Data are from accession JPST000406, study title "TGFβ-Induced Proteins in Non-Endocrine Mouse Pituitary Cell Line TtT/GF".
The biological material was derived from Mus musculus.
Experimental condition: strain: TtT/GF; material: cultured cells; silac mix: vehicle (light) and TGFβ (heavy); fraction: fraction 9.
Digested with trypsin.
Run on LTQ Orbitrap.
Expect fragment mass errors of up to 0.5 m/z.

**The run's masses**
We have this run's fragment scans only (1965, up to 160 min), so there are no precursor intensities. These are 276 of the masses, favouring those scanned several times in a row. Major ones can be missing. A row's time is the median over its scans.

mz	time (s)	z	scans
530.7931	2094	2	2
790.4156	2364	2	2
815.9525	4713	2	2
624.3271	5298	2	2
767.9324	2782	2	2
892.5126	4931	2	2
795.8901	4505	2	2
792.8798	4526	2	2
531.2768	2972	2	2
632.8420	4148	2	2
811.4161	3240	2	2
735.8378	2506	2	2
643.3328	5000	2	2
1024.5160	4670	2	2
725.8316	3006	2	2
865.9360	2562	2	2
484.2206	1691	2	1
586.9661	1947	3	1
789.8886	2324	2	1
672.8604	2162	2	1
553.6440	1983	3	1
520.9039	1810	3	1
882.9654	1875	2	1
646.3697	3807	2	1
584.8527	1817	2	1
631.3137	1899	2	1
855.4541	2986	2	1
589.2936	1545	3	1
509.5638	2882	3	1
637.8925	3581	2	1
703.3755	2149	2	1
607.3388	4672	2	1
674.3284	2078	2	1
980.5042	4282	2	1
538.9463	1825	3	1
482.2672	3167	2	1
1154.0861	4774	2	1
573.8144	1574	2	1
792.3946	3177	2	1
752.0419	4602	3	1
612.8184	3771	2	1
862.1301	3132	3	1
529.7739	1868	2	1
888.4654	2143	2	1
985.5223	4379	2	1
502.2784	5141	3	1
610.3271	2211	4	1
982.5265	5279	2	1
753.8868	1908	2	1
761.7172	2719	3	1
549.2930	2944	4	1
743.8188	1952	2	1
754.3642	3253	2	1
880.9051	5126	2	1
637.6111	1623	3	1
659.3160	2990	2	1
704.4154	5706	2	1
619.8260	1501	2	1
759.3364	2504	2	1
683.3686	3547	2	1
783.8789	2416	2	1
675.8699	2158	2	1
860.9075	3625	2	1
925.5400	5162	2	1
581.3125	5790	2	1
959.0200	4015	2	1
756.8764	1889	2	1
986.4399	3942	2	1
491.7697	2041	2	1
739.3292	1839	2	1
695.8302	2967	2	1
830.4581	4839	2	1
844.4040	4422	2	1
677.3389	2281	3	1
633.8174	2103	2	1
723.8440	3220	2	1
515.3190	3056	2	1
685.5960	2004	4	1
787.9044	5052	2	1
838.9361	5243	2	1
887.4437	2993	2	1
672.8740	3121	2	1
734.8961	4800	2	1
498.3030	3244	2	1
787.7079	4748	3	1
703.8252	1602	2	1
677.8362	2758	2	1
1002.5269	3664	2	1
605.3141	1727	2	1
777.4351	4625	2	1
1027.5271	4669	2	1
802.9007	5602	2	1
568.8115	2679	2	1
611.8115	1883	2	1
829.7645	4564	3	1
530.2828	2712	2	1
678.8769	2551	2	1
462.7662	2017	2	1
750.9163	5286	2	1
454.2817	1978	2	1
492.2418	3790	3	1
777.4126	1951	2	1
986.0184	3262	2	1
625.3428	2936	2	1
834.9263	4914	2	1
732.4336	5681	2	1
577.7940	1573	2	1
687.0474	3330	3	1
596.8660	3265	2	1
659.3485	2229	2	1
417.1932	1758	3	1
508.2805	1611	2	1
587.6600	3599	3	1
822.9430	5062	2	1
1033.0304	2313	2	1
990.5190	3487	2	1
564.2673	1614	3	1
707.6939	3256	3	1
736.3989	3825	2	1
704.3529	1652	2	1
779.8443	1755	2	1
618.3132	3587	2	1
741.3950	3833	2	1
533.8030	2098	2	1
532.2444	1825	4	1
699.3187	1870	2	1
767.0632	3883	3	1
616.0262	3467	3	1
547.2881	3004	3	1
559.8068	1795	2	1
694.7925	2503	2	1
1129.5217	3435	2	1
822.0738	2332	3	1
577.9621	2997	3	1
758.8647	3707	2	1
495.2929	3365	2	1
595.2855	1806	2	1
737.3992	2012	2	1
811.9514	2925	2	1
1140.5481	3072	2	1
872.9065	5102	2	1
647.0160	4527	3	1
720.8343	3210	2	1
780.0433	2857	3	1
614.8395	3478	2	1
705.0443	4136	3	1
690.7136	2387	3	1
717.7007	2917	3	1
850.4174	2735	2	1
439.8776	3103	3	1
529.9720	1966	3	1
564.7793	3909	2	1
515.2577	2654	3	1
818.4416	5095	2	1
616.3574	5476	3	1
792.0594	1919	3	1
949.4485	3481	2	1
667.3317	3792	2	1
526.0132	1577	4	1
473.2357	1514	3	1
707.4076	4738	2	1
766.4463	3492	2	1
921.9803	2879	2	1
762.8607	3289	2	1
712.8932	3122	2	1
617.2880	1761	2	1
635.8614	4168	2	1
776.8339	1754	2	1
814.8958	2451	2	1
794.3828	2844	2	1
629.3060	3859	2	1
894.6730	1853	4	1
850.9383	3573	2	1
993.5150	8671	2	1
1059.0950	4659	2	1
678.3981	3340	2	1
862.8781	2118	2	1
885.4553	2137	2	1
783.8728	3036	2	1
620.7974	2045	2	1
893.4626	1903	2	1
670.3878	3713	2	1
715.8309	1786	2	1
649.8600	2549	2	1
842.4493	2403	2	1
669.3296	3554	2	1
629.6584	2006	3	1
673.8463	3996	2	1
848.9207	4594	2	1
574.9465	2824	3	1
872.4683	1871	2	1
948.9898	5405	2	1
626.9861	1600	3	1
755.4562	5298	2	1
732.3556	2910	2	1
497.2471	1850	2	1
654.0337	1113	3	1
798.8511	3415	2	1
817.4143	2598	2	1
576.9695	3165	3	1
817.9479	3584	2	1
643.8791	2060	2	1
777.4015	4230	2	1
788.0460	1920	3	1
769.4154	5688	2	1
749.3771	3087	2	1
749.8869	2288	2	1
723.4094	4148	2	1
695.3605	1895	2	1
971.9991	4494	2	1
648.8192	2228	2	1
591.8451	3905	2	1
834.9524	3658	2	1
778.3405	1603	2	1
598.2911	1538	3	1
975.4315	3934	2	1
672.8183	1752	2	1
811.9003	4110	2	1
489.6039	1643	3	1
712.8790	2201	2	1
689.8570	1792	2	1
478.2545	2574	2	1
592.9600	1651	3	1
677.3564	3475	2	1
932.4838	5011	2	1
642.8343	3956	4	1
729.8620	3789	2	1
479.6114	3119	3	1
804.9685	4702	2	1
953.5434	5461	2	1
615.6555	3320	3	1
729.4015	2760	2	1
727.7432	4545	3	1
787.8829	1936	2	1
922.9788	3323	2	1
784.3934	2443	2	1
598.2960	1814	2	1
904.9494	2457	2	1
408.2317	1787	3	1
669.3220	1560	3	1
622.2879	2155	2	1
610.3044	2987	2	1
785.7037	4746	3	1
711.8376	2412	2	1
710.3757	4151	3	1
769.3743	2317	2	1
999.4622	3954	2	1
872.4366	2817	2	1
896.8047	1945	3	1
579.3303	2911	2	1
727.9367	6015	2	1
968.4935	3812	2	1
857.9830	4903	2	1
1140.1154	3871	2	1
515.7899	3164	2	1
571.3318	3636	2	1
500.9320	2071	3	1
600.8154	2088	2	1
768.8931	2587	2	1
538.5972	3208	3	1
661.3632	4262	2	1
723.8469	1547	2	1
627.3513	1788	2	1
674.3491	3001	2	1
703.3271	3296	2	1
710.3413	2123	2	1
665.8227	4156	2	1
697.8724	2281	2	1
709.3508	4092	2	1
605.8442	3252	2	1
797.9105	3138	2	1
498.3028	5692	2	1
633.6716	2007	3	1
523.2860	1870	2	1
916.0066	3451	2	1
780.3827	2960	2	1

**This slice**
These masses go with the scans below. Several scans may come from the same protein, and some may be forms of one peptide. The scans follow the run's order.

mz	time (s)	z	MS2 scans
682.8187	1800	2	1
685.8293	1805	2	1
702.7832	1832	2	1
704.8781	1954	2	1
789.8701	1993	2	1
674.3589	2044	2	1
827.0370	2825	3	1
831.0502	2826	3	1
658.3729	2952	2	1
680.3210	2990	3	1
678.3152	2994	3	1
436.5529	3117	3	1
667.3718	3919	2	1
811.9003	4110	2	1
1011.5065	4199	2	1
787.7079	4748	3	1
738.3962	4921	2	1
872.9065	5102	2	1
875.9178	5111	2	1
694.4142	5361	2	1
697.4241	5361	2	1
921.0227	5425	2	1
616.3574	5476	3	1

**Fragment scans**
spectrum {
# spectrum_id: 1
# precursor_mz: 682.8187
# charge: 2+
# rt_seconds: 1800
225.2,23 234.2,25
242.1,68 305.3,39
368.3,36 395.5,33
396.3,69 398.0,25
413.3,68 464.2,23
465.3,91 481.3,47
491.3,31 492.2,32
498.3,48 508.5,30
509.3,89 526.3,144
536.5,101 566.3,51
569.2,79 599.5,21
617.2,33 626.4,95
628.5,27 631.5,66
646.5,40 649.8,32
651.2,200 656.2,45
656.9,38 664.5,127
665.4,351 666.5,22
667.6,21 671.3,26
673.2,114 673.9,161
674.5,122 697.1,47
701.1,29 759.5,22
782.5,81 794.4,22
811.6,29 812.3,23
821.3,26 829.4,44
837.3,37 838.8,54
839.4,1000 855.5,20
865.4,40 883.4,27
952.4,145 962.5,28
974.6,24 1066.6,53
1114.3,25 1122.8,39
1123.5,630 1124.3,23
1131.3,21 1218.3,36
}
Ions assigned: b2-NH3 = 225.2; y2 = 234.2; b2 = 242.1; y3 = 305.3; b4-NH3 = 396.3; b4 = 413.3; y4 = 465.3; a5 = 498.3; b5-H2O = 508.5; b5-NH3 = 509.3; b5 = 526.3; y5 = 536.5; b6-NH3 = 566.3; y12++ = 626.4; y6 = 651.2; p-H2O++ = 673.9; y7 = 782.5; y8-H2O = 821.3; b8 = 829.4; y8 = 839.4; b9-NH3 = 883.4; y9 = 952.4; y10 = 1066.6; y11 = 1123.5; y11 isotope = 1124.3
Potential peptides:
* LQGNIGMDAC[Carbamidomethyl]ASK, probability 99%

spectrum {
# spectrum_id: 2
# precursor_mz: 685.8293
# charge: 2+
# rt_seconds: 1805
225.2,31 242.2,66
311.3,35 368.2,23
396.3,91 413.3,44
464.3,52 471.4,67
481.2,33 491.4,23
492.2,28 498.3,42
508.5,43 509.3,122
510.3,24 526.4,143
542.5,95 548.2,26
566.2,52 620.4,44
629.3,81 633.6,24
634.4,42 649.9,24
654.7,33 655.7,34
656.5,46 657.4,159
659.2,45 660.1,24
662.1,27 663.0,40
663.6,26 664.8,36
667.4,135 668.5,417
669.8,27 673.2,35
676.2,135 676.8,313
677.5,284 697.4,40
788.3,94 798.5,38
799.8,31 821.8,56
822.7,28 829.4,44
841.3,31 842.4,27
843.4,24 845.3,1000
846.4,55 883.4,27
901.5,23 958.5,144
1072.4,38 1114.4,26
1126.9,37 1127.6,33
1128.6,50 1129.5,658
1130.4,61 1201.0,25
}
Against scan 1, the neutral mass is about 6.02 Da heavier. The peaks in common include that scan's b2, b4, b5 and b8. Shifted by that mass: scan 1's y3 to 311.3, y4 to 471.4, y5 to 542.5, y6 to 657.4, y7 to 788.3.
Ions assigned: b2-NH3 = 225.2; b2 = 242.2; y3 = 311.3; b4-NH3 = 396.3; b4 = 413.3; y4 = 471.4; a5 = 498.3; b5-H2O = 508.5; b5-NH3 = 509.3; b5-NH3 isotope = 510.3; b5 = 526.4; y5 = 542.5; y12++ = 629.3; y6 = 657.4; p-H2O++ = 676.8; b7-NH3 = 697.4; y7 = 788.3; b8 = 829.4; y8 = 845.3; y8 isotope = 846.4; b9-NH3 = 883.4; y9 = 958.5; y10 = 1072.4; b11-NH3 = 1114.4; y11 = 1129.5; y11 isotope = 1130.4
Potential peptides:
* LQGNIGMDAC[Carbamidomethyl]ASK[Label:13C(6)], probability 99%

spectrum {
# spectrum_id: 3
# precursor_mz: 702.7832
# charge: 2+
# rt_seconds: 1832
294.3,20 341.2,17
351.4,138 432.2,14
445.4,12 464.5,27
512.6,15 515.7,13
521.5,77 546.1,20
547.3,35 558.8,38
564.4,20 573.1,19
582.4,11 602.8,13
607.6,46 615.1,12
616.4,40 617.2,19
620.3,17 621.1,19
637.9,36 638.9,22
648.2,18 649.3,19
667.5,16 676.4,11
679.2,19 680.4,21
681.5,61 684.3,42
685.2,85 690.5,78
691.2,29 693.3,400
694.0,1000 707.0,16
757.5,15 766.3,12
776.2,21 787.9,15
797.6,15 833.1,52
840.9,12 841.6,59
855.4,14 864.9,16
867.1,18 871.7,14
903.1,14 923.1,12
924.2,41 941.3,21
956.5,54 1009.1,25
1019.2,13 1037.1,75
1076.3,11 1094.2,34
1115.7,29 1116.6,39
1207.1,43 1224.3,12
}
Ions assigned: y3 = 351.4; y4 = 464.5; y5 = 521.5; b4-NH3 = 547.3; y9++ = 558.8; y6 = 681.5; p-H2O++ = 694.0; y7 = 841.6; b7 = 941.3; y8 = 956.5; y9 = 1116.6
Potential peptides:
* QC[Carbamidomethyl]C[Carbamidomethyl]DC[Carbamidomethyl]C[Carbamidomethyl]GLGLR[Label:13C(6)], probability 99%

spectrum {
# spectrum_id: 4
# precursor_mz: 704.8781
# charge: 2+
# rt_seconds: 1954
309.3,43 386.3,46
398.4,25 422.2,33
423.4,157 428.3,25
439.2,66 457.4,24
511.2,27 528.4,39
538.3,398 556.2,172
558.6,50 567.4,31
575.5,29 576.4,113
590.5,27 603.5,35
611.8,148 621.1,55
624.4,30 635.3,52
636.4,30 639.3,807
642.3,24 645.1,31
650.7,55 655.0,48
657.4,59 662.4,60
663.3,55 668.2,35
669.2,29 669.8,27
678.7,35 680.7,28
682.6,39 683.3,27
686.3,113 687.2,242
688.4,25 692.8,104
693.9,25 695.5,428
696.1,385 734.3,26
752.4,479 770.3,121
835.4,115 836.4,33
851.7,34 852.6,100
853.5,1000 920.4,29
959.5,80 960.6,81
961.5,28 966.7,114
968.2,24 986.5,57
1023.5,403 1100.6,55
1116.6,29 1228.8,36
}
Ions assigned: y2 = 309.3; b4 = 386.3; y3 = 423.4; y4 = 538.3; b6 = 556.2; y10++ = 576.4; y11++ = 611.8; y5 = 639.3; b7 = 657.4; p-H2O++ = 695.5; y6 = 752.4; b8 = 770.3; y7-H2O = 835.4; y7 = 853.5; y8 = 966.7; b10 = 986.5; y9 = 1023.5; b11 = 1100.6; b12 = 1228.8
Potential peptides:
* VSAQGITLTDNQR[Label:13C(6)], probability 99%

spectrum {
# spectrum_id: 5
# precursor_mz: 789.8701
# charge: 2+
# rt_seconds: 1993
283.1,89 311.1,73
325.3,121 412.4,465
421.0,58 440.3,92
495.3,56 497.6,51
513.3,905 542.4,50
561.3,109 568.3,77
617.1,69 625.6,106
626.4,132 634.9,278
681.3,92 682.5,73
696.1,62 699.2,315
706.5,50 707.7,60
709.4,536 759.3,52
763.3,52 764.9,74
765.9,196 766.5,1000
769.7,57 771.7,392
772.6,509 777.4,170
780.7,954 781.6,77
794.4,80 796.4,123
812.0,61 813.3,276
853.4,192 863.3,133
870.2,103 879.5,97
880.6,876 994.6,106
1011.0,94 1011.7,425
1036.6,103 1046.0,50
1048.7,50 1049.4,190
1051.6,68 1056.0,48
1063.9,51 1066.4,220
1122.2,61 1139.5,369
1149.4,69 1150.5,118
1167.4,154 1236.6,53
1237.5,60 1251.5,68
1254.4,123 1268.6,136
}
Ions assigned: a2 = 283.1; b2 = 311.1; y3 = 325.3; y4 or a3 = 412.4; b3 = 440.3; y5-H2O = 495.3; y5 = 513.3; b4 = 568.3; y12++ = 634.9; b5-H2O = 681.3; b5 = 699.2; y7 = 709.4; y8 = 766.5; p-H2O++ = 780.7; b6-NH3 = 796.4; b6 = 813.3; b7-NH3 = 853.4; b7 = 870.2; y9 = 880.6; y10 = 1011.7; b9-H2O = 1048.7; b9-NH3 = 1049.4; b9 = 1066.4; y11 = 1139.5; b10-H2O = 1149.4; b10-NH3 = 1150.5; b10 = 1167.4; b11-H2O = 1236.6; b11-NH3 = 1237.5; y12-NH3 = 1251.5; b11 = 1254.4; y12 = 1268.6
Potential peptides:
* FYEQMNGPVTSGSR[Label:13C(6)], probability 99%

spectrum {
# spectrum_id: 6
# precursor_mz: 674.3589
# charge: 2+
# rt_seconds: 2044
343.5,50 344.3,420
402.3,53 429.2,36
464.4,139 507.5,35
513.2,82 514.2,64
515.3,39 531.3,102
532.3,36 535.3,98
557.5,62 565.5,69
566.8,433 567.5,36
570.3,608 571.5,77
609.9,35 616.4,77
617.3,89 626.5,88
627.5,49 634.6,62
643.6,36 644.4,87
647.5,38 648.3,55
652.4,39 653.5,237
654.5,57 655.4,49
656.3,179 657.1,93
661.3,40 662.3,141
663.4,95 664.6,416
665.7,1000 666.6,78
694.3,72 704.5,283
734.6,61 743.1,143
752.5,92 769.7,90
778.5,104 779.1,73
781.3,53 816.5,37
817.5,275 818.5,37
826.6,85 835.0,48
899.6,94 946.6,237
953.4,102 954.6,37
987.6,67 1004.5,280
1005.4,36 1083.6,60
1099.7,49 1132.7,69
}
Ions assigned: y2 = 344.3; b3 = 402.3; b4-H2O = 513.2; b4 = 531.3; b4 isotope = 532.3; y8++ = 566.8; y4 = 570.3; y4 isotope = 571.5; y9++ = 617.3; b5 = 644.4; p-H2O++ = 665.7; y5 = 704.5; b6 = 778.5; y6 = 817.5; y6 isotope = 818.5; y7 = 946.6; b8 = 1004.5; b8 isotope = 1005.4; y8 = 1132.7
Potential peptides:
* NTWELK[Label:13C(6)]PEYR[Label:13C(6)], probability 99%

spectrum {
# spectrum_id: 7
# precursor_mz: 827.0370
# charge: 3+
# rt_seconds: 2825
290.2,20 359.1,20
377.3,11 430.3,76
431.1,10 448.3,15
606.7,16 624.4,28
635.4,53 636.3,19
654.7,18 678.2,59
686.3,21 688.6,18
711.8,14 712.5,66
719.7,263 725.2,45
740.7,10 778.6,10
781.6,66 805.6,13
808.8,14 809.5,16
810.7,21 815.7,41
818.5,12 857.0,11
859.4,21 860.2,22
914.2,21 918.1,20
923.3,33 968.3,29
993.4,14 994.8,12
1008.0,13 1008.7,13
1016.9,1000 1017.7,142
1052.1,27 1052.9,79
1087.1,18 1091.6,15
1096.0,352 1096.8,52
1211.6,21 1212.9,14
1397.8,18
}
Ions assigned: b2 = 290.2; b4-H2O = 430.3; b4-H2O isotope = 431.1; y10++ = 624.4; y5 = 635.4; y5 isotope = 636.3; y17+++ = 678.2; y12++ = 781.6; y14++ = 859.4; b16++ = 923.3; y16++ = 968.3; y17++ = 1016.9; y18++ = 1052.1
Potential peptides:
* C[Carbamidomethyl]ESAPGC[Carbamidomethyl]GVWQRPMIDNPNYK, probability 99%

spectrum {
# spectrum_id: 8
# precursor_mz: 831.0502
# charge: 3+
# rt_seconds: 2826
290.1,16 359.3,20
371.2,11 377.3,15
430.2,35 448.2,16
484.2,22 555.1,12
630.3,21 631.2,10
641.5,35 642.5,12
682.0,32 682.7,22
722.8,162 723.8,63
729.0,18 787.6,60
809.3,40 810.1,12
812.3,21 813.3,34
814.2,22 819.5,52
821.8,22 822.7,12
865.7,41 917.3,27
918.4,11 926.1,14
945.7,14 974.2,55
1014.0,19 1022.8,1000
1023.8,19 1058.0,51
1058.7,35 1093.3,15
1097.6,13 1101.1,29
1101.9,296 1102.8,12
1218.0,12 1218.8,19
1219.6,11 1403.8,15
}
Compared with scan 7, the neutral mass is about 12.04 Da heavier. Moved by the same mass, divided by the ion's charge: scan 7's y10++ to 630.3, y12++ to 787.6, y14++ to 865.7, y17++ to 1022.8, y18++ to 1058.0.
Ions assigned: b3-H2O = 359.3; y10++ = 630.3; y5 = 641.5; y5 isotope = 642.5; y12++ = 787.6; b14++ = 812.3; b8 = 819.5; y14++ = 865.7; y17++ = 1022.8; y18++ = 1058.0; y19++ = 1101.9
Potential peptides:
* C[Carbamidomethyl]ESAPGC[Carbamidomethyl]GVWQR[Label:13C(6)]PMIDNPNYK[Label:13C(6)], probability 99%

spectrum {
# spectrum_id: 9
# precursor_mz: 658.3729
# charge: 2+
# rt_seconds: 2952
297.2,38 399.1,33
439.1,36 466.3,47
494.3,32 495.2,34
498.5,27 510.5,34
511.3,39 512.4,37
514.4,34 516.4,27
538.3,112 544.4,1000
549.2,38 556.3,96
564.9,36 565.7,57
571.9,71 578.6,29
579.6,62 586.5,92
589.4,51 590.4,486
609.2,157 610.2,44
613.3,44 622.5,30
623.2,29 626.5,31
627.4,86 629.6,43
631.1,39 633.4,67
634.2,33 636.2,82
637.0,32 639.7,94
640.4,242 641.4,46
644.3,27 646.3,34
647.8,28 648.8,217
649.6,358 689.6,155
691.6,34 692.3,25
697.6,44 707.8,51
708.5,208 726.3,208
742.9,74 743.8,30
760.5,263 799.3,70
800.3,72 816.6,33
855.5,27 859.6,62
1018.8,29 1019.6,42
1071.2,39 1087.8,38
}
Ions assigned: y3 = 297.2; b5-H2O = 538.3; y11++ = 544.4; b5 = 556.3; y6 = 590.4; b6 = 627.4; p-H2O++ = 649.6; y7 = 689.6; b7-H2O = 708.5; b7 = 726.3; y8 = 760.5; y9 = 859.6; b10 = 1019.6
Potential peptides:
* EVPMVAVPPVGSK[Label:13C(6)], probability 99%

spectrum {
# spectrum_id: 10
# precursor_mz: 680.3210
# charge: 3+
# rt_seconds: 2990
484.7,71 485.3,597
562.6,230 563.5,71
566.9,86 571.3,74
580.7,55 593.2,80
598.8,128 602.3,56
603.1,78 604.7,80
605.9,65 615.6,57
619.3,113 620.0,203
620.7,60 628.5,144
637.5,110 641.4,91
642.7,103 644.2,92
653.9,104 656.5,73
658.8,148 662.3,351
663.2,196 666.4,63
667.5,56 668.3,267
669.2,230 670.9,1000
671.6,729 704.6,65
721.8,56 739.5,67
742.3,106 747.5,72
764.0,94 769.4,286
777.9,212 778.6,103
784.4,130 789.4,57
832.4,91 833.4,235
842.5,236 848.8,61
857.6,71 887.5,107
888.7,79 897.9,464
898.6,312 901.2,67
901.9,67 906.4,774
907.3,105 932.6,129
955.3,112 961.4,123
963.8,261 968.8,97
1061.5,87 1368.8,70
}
Ions assigned: y4 or b4 = 485.3; b10-H2O++ = 619.3; b10++ = 628.5; y10++ = 656.5; y5 = 671.6; y12++ or b12++ = 777.9; y6 = 784.4; y13-H2O++ = 833.4; y13++ = 842.5; y7 = 898.6; y14++ = 906.4; y15++ = 963.8; y8 = 1061.5; b11 = 1368.8
Potential peptides:
* LNQENEHIYNLWC[Carbamidomethyl]SGR[Label:13C(6)], probability 99%

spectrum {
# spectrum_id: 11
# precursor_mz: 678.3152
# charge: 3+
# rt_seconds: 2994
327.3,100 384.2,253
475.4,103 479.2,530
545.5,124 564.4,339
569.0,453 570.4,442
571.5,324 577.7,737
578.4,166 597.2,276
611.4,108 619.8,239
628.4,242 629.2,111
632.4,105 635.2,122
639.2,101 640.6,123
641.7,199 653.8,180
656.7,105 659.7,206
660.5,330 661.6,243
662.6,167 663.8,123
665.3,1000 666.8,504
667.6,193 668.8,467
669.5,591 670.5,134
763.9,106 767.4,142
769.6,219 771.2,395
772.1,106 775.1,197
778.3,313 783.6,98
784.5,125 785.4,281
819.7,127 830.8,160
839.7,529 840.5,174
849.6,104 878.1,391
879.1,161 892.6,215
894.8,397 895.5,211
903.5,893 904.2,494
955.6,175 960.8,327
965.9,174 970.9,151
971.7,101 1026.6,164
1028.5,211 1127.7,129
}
Compared with scan 10, the neutral mass is about 6.02 Da lighter. Shared peaks include scan 10's b10++. Moved by the same mass, divided by the ion's charge: that scan's y5 to 665.3, y6 to 778.3, y10++ to 653.8, y13++ to 839.7, y14++ to 903.5.
Ions assigned: y4 = 479.2; b10++ = 628.4; y10++ = 653.8; y5 = 665.3; y12++ = 775.1; y6 = 778.3; y13++ = 839.7; y7 or b14-H2O++ = 892.6; y14++ = 903.5; y15++ = 960.8
Potential peptides:
* LNQENEHIYNLWC[Carbamidomethyl]SGR, probability 99%

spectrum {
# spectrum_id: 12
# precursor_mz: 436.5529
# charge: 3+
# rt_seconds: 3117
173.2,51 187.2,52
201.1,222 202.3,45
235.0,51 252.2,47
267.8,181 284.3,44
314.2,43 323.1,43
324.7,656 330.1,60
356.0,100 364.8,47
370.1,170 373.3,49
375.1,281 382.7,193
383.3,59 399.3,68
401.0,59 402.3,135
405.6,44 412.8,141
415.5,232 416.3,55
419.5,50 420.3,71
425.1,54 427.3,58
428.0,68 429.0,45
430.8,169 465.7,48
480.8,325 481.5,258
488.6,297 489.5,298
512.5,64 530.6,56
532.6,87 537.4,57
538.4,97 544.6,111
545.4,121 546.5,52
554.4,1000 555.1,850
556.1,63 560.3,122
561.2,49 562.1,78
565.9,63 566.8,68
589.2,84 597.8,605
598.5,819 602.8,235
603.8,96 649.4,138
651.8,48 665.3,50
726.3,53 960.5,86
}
Ions assigned: a2 = 173.2; b2 = 201.1; y4++ = 267.8; y2 = 284.3; y9+++ = 370.1; y6++ = 375.1; b4-H2O = 427.3; p-H2O+++ = 430.8; y8++ = 480.8; y9-H2O++ = 545.4; y9++ = 554.4; b5 = 560.3; b5 isotope = 561.2; y10++ = 597.8; y5 = 649.4; y8 = 960.5
Potential peptides:
* ISM[Oxidation]PDVDLHMK[Label:13C(6)], probability 90%
* ISMP[Oxidation]DVDLHMK[Label:13C(6)], probability 5%

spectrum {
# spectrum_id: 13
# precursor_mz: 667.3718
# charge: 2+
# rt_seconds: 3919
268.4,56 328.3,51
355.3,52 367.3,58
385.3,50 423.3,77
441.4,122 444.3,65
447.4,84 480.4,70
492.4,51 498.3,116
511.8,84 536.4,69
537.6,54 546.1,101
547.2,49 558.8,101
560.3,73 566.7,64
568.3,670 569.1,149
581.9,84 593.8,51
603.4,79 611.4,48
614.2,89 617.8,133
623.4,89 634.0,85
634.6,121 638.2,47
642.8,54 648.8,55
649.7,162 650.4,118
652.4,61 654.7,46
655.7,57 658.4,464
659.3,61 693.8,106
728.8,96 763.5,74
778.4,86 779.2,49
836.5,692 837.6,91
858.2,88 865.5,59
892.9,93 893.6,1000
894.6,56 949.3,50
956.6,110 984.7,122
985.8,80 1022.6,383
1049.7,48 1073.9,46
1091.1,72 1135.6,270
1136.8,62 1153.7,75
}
Ions assigned: y2 = 328.3; y3-H2O = 367.3; y3 = 385.3; b4-H2O = 423.3; b4 = 441.4; y8++ = 447.4; b5-H2O = 480.4; b5 = 498.3; y9++ = 511.8; y10++ = 568.3; p-H2O++ = 658.4; b8 = 763.5; y7 = 836.5; y7 isotope = 837.6; y8 = 893.6; y8 isotope = 894.6; y9 = 1022.6; y10 = 1135.6; y10 isotope = 1136.8; b11 = 1153.7
Potential peptides:
* VVLEGPAPWGFR[Label:13C(6)], probability 99%

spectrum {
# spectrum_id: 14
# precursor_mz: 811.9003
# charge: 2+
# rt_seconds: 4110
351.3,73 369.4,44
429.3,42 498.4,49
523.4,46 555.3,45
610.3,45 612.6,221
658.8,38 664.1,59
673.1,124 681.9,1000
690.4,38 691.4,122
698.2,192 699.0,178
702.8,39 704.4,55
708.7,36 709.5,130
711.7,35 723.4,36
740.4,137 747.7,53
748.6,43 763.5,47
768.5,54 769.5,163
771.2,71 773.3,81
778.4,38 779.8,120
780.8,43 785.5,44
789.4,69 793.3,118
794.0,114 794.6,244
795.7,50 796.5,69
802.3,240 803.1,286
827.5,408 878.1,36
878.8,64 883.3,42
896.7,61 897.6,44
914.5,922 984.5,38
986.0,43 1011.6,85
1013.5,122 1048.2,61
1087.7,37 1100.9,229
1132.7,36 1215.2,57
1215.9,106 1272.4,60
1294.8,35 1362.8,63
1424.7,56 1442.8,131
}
Ions assigned: y3 = 351.3; y4 = 498.4; b4 = 523.4; b5 = 610.3; y5 = 612.6; y12-H2O++ = 673.1; y12++ = 681.9; b6-H2O = 691.4; b6 = 709.5; y6-NH3 = 723.4; y6 = 740.4; a7 = 768.5; b7-H2O = 778.4; b7 = 796.5; p-H2O++ = 803.1; y7 = 827.5; y8-H2O = 896.7; y8-H2O isotope = 897.6; y8 = 914.5; b9 = 1011.6; y9 = 1013.5; y12 = 1362.8; b13-H2O = 1424.7; b13 = 1442.8
Potential peptides:
* FLFDSVSSQNM[Oxidation]GLR[Label:13C(6)], probability 99%

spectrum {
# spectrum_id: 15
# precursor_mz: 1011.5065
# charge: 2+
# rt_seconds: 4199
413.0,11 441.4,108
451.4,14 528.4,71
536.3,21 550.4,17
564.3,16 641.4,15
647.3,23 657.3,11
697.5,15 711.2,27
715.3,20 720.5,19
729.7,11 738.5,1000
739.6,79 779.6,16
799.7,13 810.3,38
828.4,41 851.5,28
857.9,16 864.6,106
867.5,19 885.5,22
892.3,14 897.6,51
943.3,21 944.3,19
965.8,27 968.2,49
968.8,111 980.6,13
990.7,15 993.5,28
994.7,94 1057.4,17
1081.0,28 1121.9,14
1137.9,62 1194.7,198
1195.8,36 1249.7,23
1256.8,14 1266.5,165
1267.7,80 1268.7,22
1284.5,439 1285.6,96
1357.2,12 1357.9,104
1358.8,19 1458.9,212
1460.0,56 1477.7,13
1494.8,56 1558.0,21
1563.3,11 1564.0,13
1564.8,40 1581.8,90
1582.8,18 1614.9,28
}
Ions assigned: y3 = 441.4; y4 = 528.4; a5 = 536.3; y5 = 641.4; b6-H2O = 647.3; y6 = 738.5; y6 isotope = 739.6; b7 = 828.4; y7 = 851.5; y16++ = 864.6; b8 = 885.5; y8 = 965.8; y11 = 1194.7; y11 isotope = 1195.8; b12 = 1284.5; b12 isotope = 1285.6; y12 = 1357.9; y12 isotope = 1358.8; y13 = 1458.9; y13 isotope = 1460.0; b14 = 1494.8; y14 = 1558.0; b15-NH3 = 1564.8; b15 = 1581.8; b15 isotope = 1582.8; y15 = 1614.9
Potential peptides:
* YMIGVTYGGDNIPLSPYR[Label:13C(6)], probability 99%

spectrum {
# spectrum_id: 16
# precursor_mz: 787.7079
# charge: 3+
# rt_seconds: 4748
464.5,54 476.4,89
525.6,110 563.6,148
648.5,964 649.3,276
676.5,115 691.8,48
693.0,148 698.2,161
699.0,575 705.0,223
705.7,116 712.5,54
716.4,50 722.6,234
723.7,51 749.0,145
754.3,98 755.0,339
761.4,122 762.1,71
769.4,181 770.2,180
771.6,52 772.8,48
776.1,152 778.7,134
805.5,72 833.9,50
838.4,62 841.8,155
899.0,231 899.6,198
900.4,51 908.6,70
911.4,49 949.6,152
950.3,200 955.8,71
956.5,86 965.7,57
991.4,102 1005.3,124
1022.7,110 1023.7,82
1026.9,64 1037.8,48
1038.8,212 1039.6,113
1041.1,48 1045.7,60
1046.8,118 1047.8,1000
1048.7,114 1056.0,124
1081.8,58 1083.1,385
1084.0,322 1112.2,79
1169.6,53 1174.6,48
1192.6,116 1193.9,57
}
Ions assigned: y4 = 476.4; y6 = 676.5; b13++ or y18+++ = 699.0; y19+++ = 722.6; y20+++ = 755.0; y13++ = 776.1; y7 = 805.5; y15++ = 899.0; y16++ = 949.6; y9 = 1022.7; y9 isotope = 1023.7; b10 = 1045.7; y18++ = 1047.8; y19++ = 1083.1; y10 = 1169.6; b11-H2O = 1174.6; b11 = 1192.6
Potential peptides:
* VPAPVTMDSFFFGC[Carbamidomethyl]ELSGHTR[Label:13C(6)], probability 99%

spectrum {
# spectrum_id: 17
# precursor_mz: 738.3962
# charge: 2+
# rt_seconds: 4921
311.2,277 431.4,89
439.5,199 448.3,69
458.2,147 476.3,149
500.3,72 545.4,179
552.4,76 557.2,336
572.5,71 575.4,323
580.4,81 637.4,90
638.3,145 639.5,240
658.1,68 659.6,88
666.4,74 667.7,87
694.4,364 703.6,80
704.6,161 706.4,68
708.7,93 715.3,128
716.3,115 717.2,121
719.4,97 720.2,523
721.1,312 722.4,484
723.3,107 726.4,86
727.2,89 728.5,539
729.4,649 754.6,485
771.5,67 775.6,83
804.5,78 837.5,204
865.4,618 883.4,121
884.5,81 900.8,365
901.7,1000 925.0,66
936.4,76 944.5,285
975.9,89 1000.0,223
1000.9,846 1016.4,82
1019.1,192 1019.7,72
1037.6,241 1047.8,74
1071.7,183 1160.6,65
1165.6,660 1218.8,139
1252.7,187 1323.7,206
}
Ions assigned: y3 = 311.2; y4 = 439.5; a5 = 448.3; b5-H2O = 458.2; b5 = 476.3; y5 = 552.4; b6 = 575.4; y6 = 639.5; y12++ = 666.4; b7-H2O = 704.6; b7 = 722.4; b7 isotope = 723.3; p-H2O++ = 729.4; y7 = 754.6; b8 = 837.5; y8 = 901.7; y9 = 1000.9; b10-H2O = 1019.7; b10 = 1037.6; y10 = 1071.7; b11 = 1165.6; y11 = 1218.8; b12 = 1252.7; b13 = 1323.7
Potential peptides:
* GSIFAVFDSIQSAK[Label:13C(6)], probability 99%

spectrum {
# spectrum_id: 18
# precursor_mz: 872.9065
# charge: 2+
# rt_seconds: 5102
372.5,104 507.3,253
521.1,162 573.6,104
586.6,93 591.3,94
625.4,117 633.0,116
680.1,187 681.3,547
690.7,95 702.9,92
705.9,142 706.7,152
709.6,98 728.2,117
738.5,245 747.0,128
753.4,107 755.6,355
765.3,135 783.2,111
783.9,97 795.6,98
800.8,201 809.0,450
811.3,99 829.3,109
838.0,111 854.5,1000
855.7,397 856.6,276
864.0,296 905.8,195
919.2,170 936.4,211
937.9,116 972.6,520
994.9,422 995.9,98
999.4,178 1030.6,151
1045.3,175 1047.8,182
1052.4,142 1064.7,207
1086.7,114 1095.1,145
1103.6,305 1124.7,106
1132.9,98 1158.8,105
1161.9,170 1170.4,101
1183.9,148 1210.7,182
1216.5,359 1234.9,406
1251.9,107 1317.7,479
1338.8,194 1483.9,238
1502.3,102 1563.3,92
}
Ions assigned: y4 = 521.1; b6-NH3 = 625.4; y5 = 681.3; b7-H2O = 755.6; p-H2O++ = 864.0; b8 = 936.4; y7 = 972.6; b9 = 1064.7; y8 = 1103.6; y9 = 1216.5; y10 = 1317.7; b11-NH3 = 1338.8; b12 = 1483.9
Potential peptides:
* SNILTLMYQC[Carbamidomethyl]MQDK, probability 99%

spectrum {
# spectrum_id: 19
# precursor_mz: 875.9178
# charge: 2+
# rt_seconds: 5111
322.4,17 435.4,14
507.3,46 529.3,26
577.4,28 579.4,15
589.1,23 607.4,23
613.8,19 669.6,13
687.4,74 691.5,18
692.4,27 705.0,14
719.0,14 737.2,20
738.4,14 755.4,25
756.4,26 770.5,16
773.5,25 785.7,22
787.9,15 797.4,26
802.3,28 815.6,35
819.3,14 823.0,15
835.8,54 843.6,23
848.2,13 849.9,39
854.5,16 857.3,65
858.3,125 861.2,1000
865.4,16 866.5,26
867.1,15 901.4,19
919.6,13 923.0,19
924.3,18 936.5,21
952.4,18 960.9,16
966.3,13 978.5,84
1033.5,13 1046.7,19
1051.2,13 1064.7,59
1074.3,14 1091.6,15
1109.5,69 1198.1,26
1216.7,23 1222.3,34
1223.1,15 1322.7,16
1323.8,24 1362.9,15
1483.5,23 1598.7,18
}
Compared with scan 18, the neutral mass is about 6.02 Da heavier. Shared peaks include scan 18's b8 and b9. Shifted by that mass: that scan's y5 to 687.4, y7 to 978.5, y8 to 1109.5, y10 to 1323.8.
Ions assigned: b5 = 529.3; y5 = 687.4; b7-H2O = 755.4; b7-NH3 = 756.4; b7 = 773.5; y6-H2O = 797.4; y6 = 815.6; b8 = 936.5; y7 = 978.5; b9 = 1064.7; y8 = 1109.5; y10 = 1323.8
Potential peptides:
* SNILTLMYQC[Carbamidomethyl]MQDK[Label:13C(6)], probability 99%

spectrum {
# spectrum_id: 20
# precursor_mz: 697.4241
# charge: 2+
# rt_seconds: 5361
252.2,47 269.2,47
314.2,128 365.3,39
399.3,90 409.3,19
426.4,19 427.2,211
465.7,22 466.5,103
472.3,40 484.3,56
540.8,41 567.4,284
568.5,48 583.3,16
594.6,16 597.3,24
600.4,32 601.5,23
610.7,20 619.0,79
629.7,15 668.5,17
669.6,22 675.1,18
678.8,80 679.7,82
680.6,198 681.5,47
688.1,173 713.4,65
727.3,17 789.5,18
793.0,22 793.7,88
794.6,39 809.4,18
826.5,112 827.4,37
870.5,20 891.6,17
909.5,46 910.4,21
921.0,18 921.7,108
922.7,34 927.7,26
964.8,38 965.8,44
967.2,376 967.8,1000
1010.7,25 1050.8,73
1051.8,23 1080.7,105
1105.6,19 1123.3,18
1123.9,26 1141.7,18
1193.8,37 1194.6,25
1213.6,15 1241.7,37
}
Ions assigned: y2 = 252.2; b3 = 314.2; y3 = 365.3; a4 = 399.3; b4 = 427.2; y8++ = 484.3; y9++ = 540.8; y10++ = 597.3; y8 = 967.8; y9 = 1080.7; y10 = 1193.8; y10 isotope = 1194.6; b11 = 1241.7
Potential peptides:
* SLLIPYLDNLVK[Label:13C(6)], probability 99%

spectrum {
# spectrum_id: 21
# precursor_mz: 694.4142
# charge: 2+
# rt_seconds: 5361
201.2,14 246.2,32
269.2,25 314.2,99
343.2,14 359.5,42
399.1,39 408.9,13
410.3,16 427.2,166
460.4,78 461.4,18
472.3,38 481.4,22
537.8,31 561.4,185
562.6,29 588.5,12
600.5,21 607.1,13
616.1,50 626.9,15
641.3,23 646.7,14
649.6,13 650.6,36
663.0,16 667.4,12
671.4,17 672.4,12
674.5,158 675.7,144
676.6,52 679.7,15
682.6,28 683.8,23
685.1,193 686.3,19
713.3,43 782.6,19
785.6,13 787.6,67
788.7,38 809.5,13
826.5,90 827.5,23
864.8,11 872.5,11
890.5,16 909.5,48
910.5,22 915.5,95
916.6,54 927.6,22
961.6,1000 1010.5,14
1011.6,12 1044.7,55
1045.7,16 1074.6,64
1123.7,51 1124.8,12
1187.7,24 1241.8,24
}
Against scan 20, the neutral mass is about 6.02 Da lighter. Shared peaks include scan 20's b3, b4 and b11. Shifted by that mass, divided by the ion's charge: scan 20's y2 to 246.2, y8 to 961.6, y8++ to 481.4, y9 to 1074.6, y9++ to 537.8.
Ions assigned: y2 = 246.2; b3 = 314.2; b4 = 427.2; y8-H2O++ = 472.3; y8++ = 481.4; y9++ = 537.8; p-H2O++ = 685.1; b8 = 915.5; b8 isotope = 916.6; y8 = 961.6; y9 = 1074.6; y10 = 1187.7; b11 = 1241.8
Potential peptides:
* SLLIPYLDNLVK, probability 99%

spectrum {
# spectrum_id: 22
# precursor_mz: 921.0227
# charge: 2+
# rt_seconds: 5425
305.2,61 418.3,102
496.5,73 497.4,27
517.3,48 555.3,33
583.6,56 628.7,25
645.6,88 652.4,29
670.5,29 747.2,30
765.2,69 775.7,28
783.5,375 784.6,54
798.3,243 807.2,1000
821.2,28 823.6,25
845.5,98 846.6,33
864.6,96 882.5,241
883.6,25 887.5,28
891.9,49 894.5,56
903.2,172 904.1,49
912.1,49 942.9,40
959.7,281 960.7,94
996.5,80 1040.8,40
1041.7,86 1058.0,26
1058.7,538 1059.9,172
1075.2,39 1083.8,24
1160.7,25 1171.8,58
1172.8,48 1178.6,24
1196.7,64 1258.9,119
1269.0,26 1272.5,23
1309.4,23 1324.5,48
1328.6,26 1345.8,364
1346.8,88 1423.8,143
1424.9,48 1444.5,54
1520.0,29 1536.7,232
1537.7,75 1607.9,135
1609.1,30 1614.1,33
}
Ions assigned: y3 = 305.2; y4 = 418.3; y5 = 517.3; a6 = 555.3; y6 = 645.6; b7-H2O = 652.4; b7 = 670.5; b8 = 783.5; b8 isotope = 784.6; y16++ = 807.2; y8 = 845.5; y8 isotope = 846.6; b9-H2O = 864.6; b9 = 882.5; b9 isotope = 883.6; p-H2O++ = 912.1; y9 = 959.7; y9 isotope = 960.7; b10 = 996.5; y10-NH3 = 1041.7; y10 = 1058.7; y10 isotope = 1059.9; y11 = 1171.8; y11 isotope = 1172.8; b12-H2O = 1178.6; b12 = 1196.7; y12 = 1258.9; y13 = 1345.8; y13 isotope = 1346.8; b14 = 1423.8; b14 isotope = 1424.9; b15 = 1536.7; b15 isotope = 1537.7; b16 = 1607.9; b16 isotope = 1609.1
Potential peptides:
* VEPAVSSIVNSIQVLASK, probability 99%

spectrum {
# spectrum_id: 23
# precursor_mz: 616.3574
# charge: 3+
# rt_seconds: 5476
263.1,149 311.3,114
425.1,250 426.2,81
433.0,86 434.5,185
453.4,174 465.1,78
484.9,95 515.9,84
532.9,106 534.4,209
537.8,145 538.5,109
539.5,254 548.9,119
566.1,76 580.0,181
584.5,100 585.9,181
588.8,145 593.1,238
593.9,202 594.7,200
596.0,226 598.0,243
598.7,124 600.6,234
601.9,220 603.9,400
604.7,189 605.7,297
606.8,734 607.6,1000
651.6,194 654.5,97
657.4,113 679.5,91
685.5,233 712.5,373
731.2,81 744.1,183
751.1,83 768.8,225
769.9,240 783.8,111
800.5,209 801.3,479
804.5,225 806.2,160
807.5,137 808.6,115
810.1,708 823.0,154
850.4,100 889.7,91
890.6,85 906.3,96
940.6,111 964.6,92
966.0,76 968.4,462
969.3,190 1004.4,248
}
Ions assigned: y3 = 311.3; y10++ = 532.9; b14++ = 712.5; b15++ = 768.8; b16++ = 804.5; y16++ = 810.1
Potential peptides:
* VEPAVSSIVNSIQVLASK[Label:13C(6)], probability 50%

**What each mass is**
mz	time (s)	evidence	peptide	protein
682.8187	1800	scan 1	LQGNIGMDAC[Carbamidomethyl]ASK	Ahnak
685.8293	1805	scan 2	LQGNIGMDAC[Carbamidomethyl]ASK[Label:13C(6)]	Ahnak
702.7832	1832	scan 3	QC[Carbamidomethyl]C[Carbamidomethyl]DC[Carbamidomethyl]C[Carbamidomethyl]GLGLR[Label:13C(6)]	Fbln2
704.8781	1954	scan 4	VSAQGITLTDNQR[Label:13C(6)]	Tns1 (or a close relative)
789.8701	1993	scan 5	FYEQMNGPVTSGSR[Label:13C(6)]	Eef1d
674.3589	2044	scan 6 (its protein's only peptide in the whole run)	NTWELK[Label:13C(6)]PEYR[Label:13C(6)]	Gtf2f2 (rests on one peptide)
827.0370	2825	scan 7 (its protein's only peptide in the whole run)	C[Carbamidomethyl]ESAPGC[Carbamidomethyl]GVWQRPMIDNPNYK	Canx (rests on one peptide)
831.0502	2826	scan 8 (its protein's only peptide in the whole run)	C[Carbamidomethyl]ESAPGC[Carbamidomethyl]GVWQR[Label:13C(6)]PMIDNPNYK[Label:13C(6)]	Canx (rests on one peptide)
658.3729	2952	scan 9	EVPMVAVPPVGSK[Label:13C(6)]	Rrbp1
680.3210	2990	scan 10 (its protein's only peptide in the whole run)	LNQENEHIYNLWC[Carbamidomethyl]SGR[Label:13C(6)]	Ccdc47 (rests on one peptide)
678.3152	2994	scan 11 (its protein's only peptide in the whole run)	LNQENEHIYNLWC[Carbamidomethyl]SGR	Ccdc47 (rests on one peptide)
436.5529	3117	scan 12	ISM[Oxidation]PDVDLHMK[Label:13C(6)] (site uncertain)	Ahnak
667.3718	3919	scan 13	VVLEGPAPWGFR[Label:13C(6)]	Pdlim7
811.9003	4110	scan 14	FLFDSVSSQNM[Oxidation]GLR[Label:13C(6)]	Ipo5
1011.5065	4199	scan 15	YMIGVTYGGDNIPLSPYR[Label:13C(6)]	Flnb
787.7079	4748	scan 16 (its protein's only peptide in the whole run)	VPAPVTMDSFFFGC[Carbamidomethyl]ELSGHTR[Label:13C(6)]	Npm3 (rests on one peptide)
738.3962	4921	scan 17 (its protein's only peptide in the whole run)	GSIFAVFDSIQSAK[Label:13C(6)]	Ssb (rests on one peptide)
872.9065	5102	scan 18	SNILTLMYQC[Carbamidomethyl]MQDK	Tnpo1
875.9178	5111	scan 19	SNILTLMYQC[Carbamidomethyl]MQDK[Label:13C(6)]	Tnpo1
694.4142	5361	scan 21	SLLIPYLDNLVK	Ipo5
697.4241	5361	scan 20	SLLIPYLDNLVK[Label:13C(6)]	Ipo5
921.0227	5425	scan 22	VEPAVSSIVNSIQVLASK	Rrbp1
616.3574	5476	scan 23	VEPAVSSIVNSIQVLASK[Label:13C(6)] (only a guess)	Rrbp1, if the peptide is right

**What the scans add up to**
- Scans 1, 2 and 12: 2 peptides of AHNAK nucleoprotein (Ahnak, E9Q616). These scans cover residues 397-409 and 945-955 of its 5656 residues.
- Scans 9 and 22: 2 peptides of Ribosome-binding protein 1 (Rrbp1, Q99PL5). These scans cover residues 149-166 and 176-188 of its 1605 residues. Scan 23 may belong here too.
- Scans 14, 20 and 21: 2 peptides of Importin-5 (Ipo5, Q8BKC5). These scans cover residues 135-148 and 476-487 of its 1097 residues.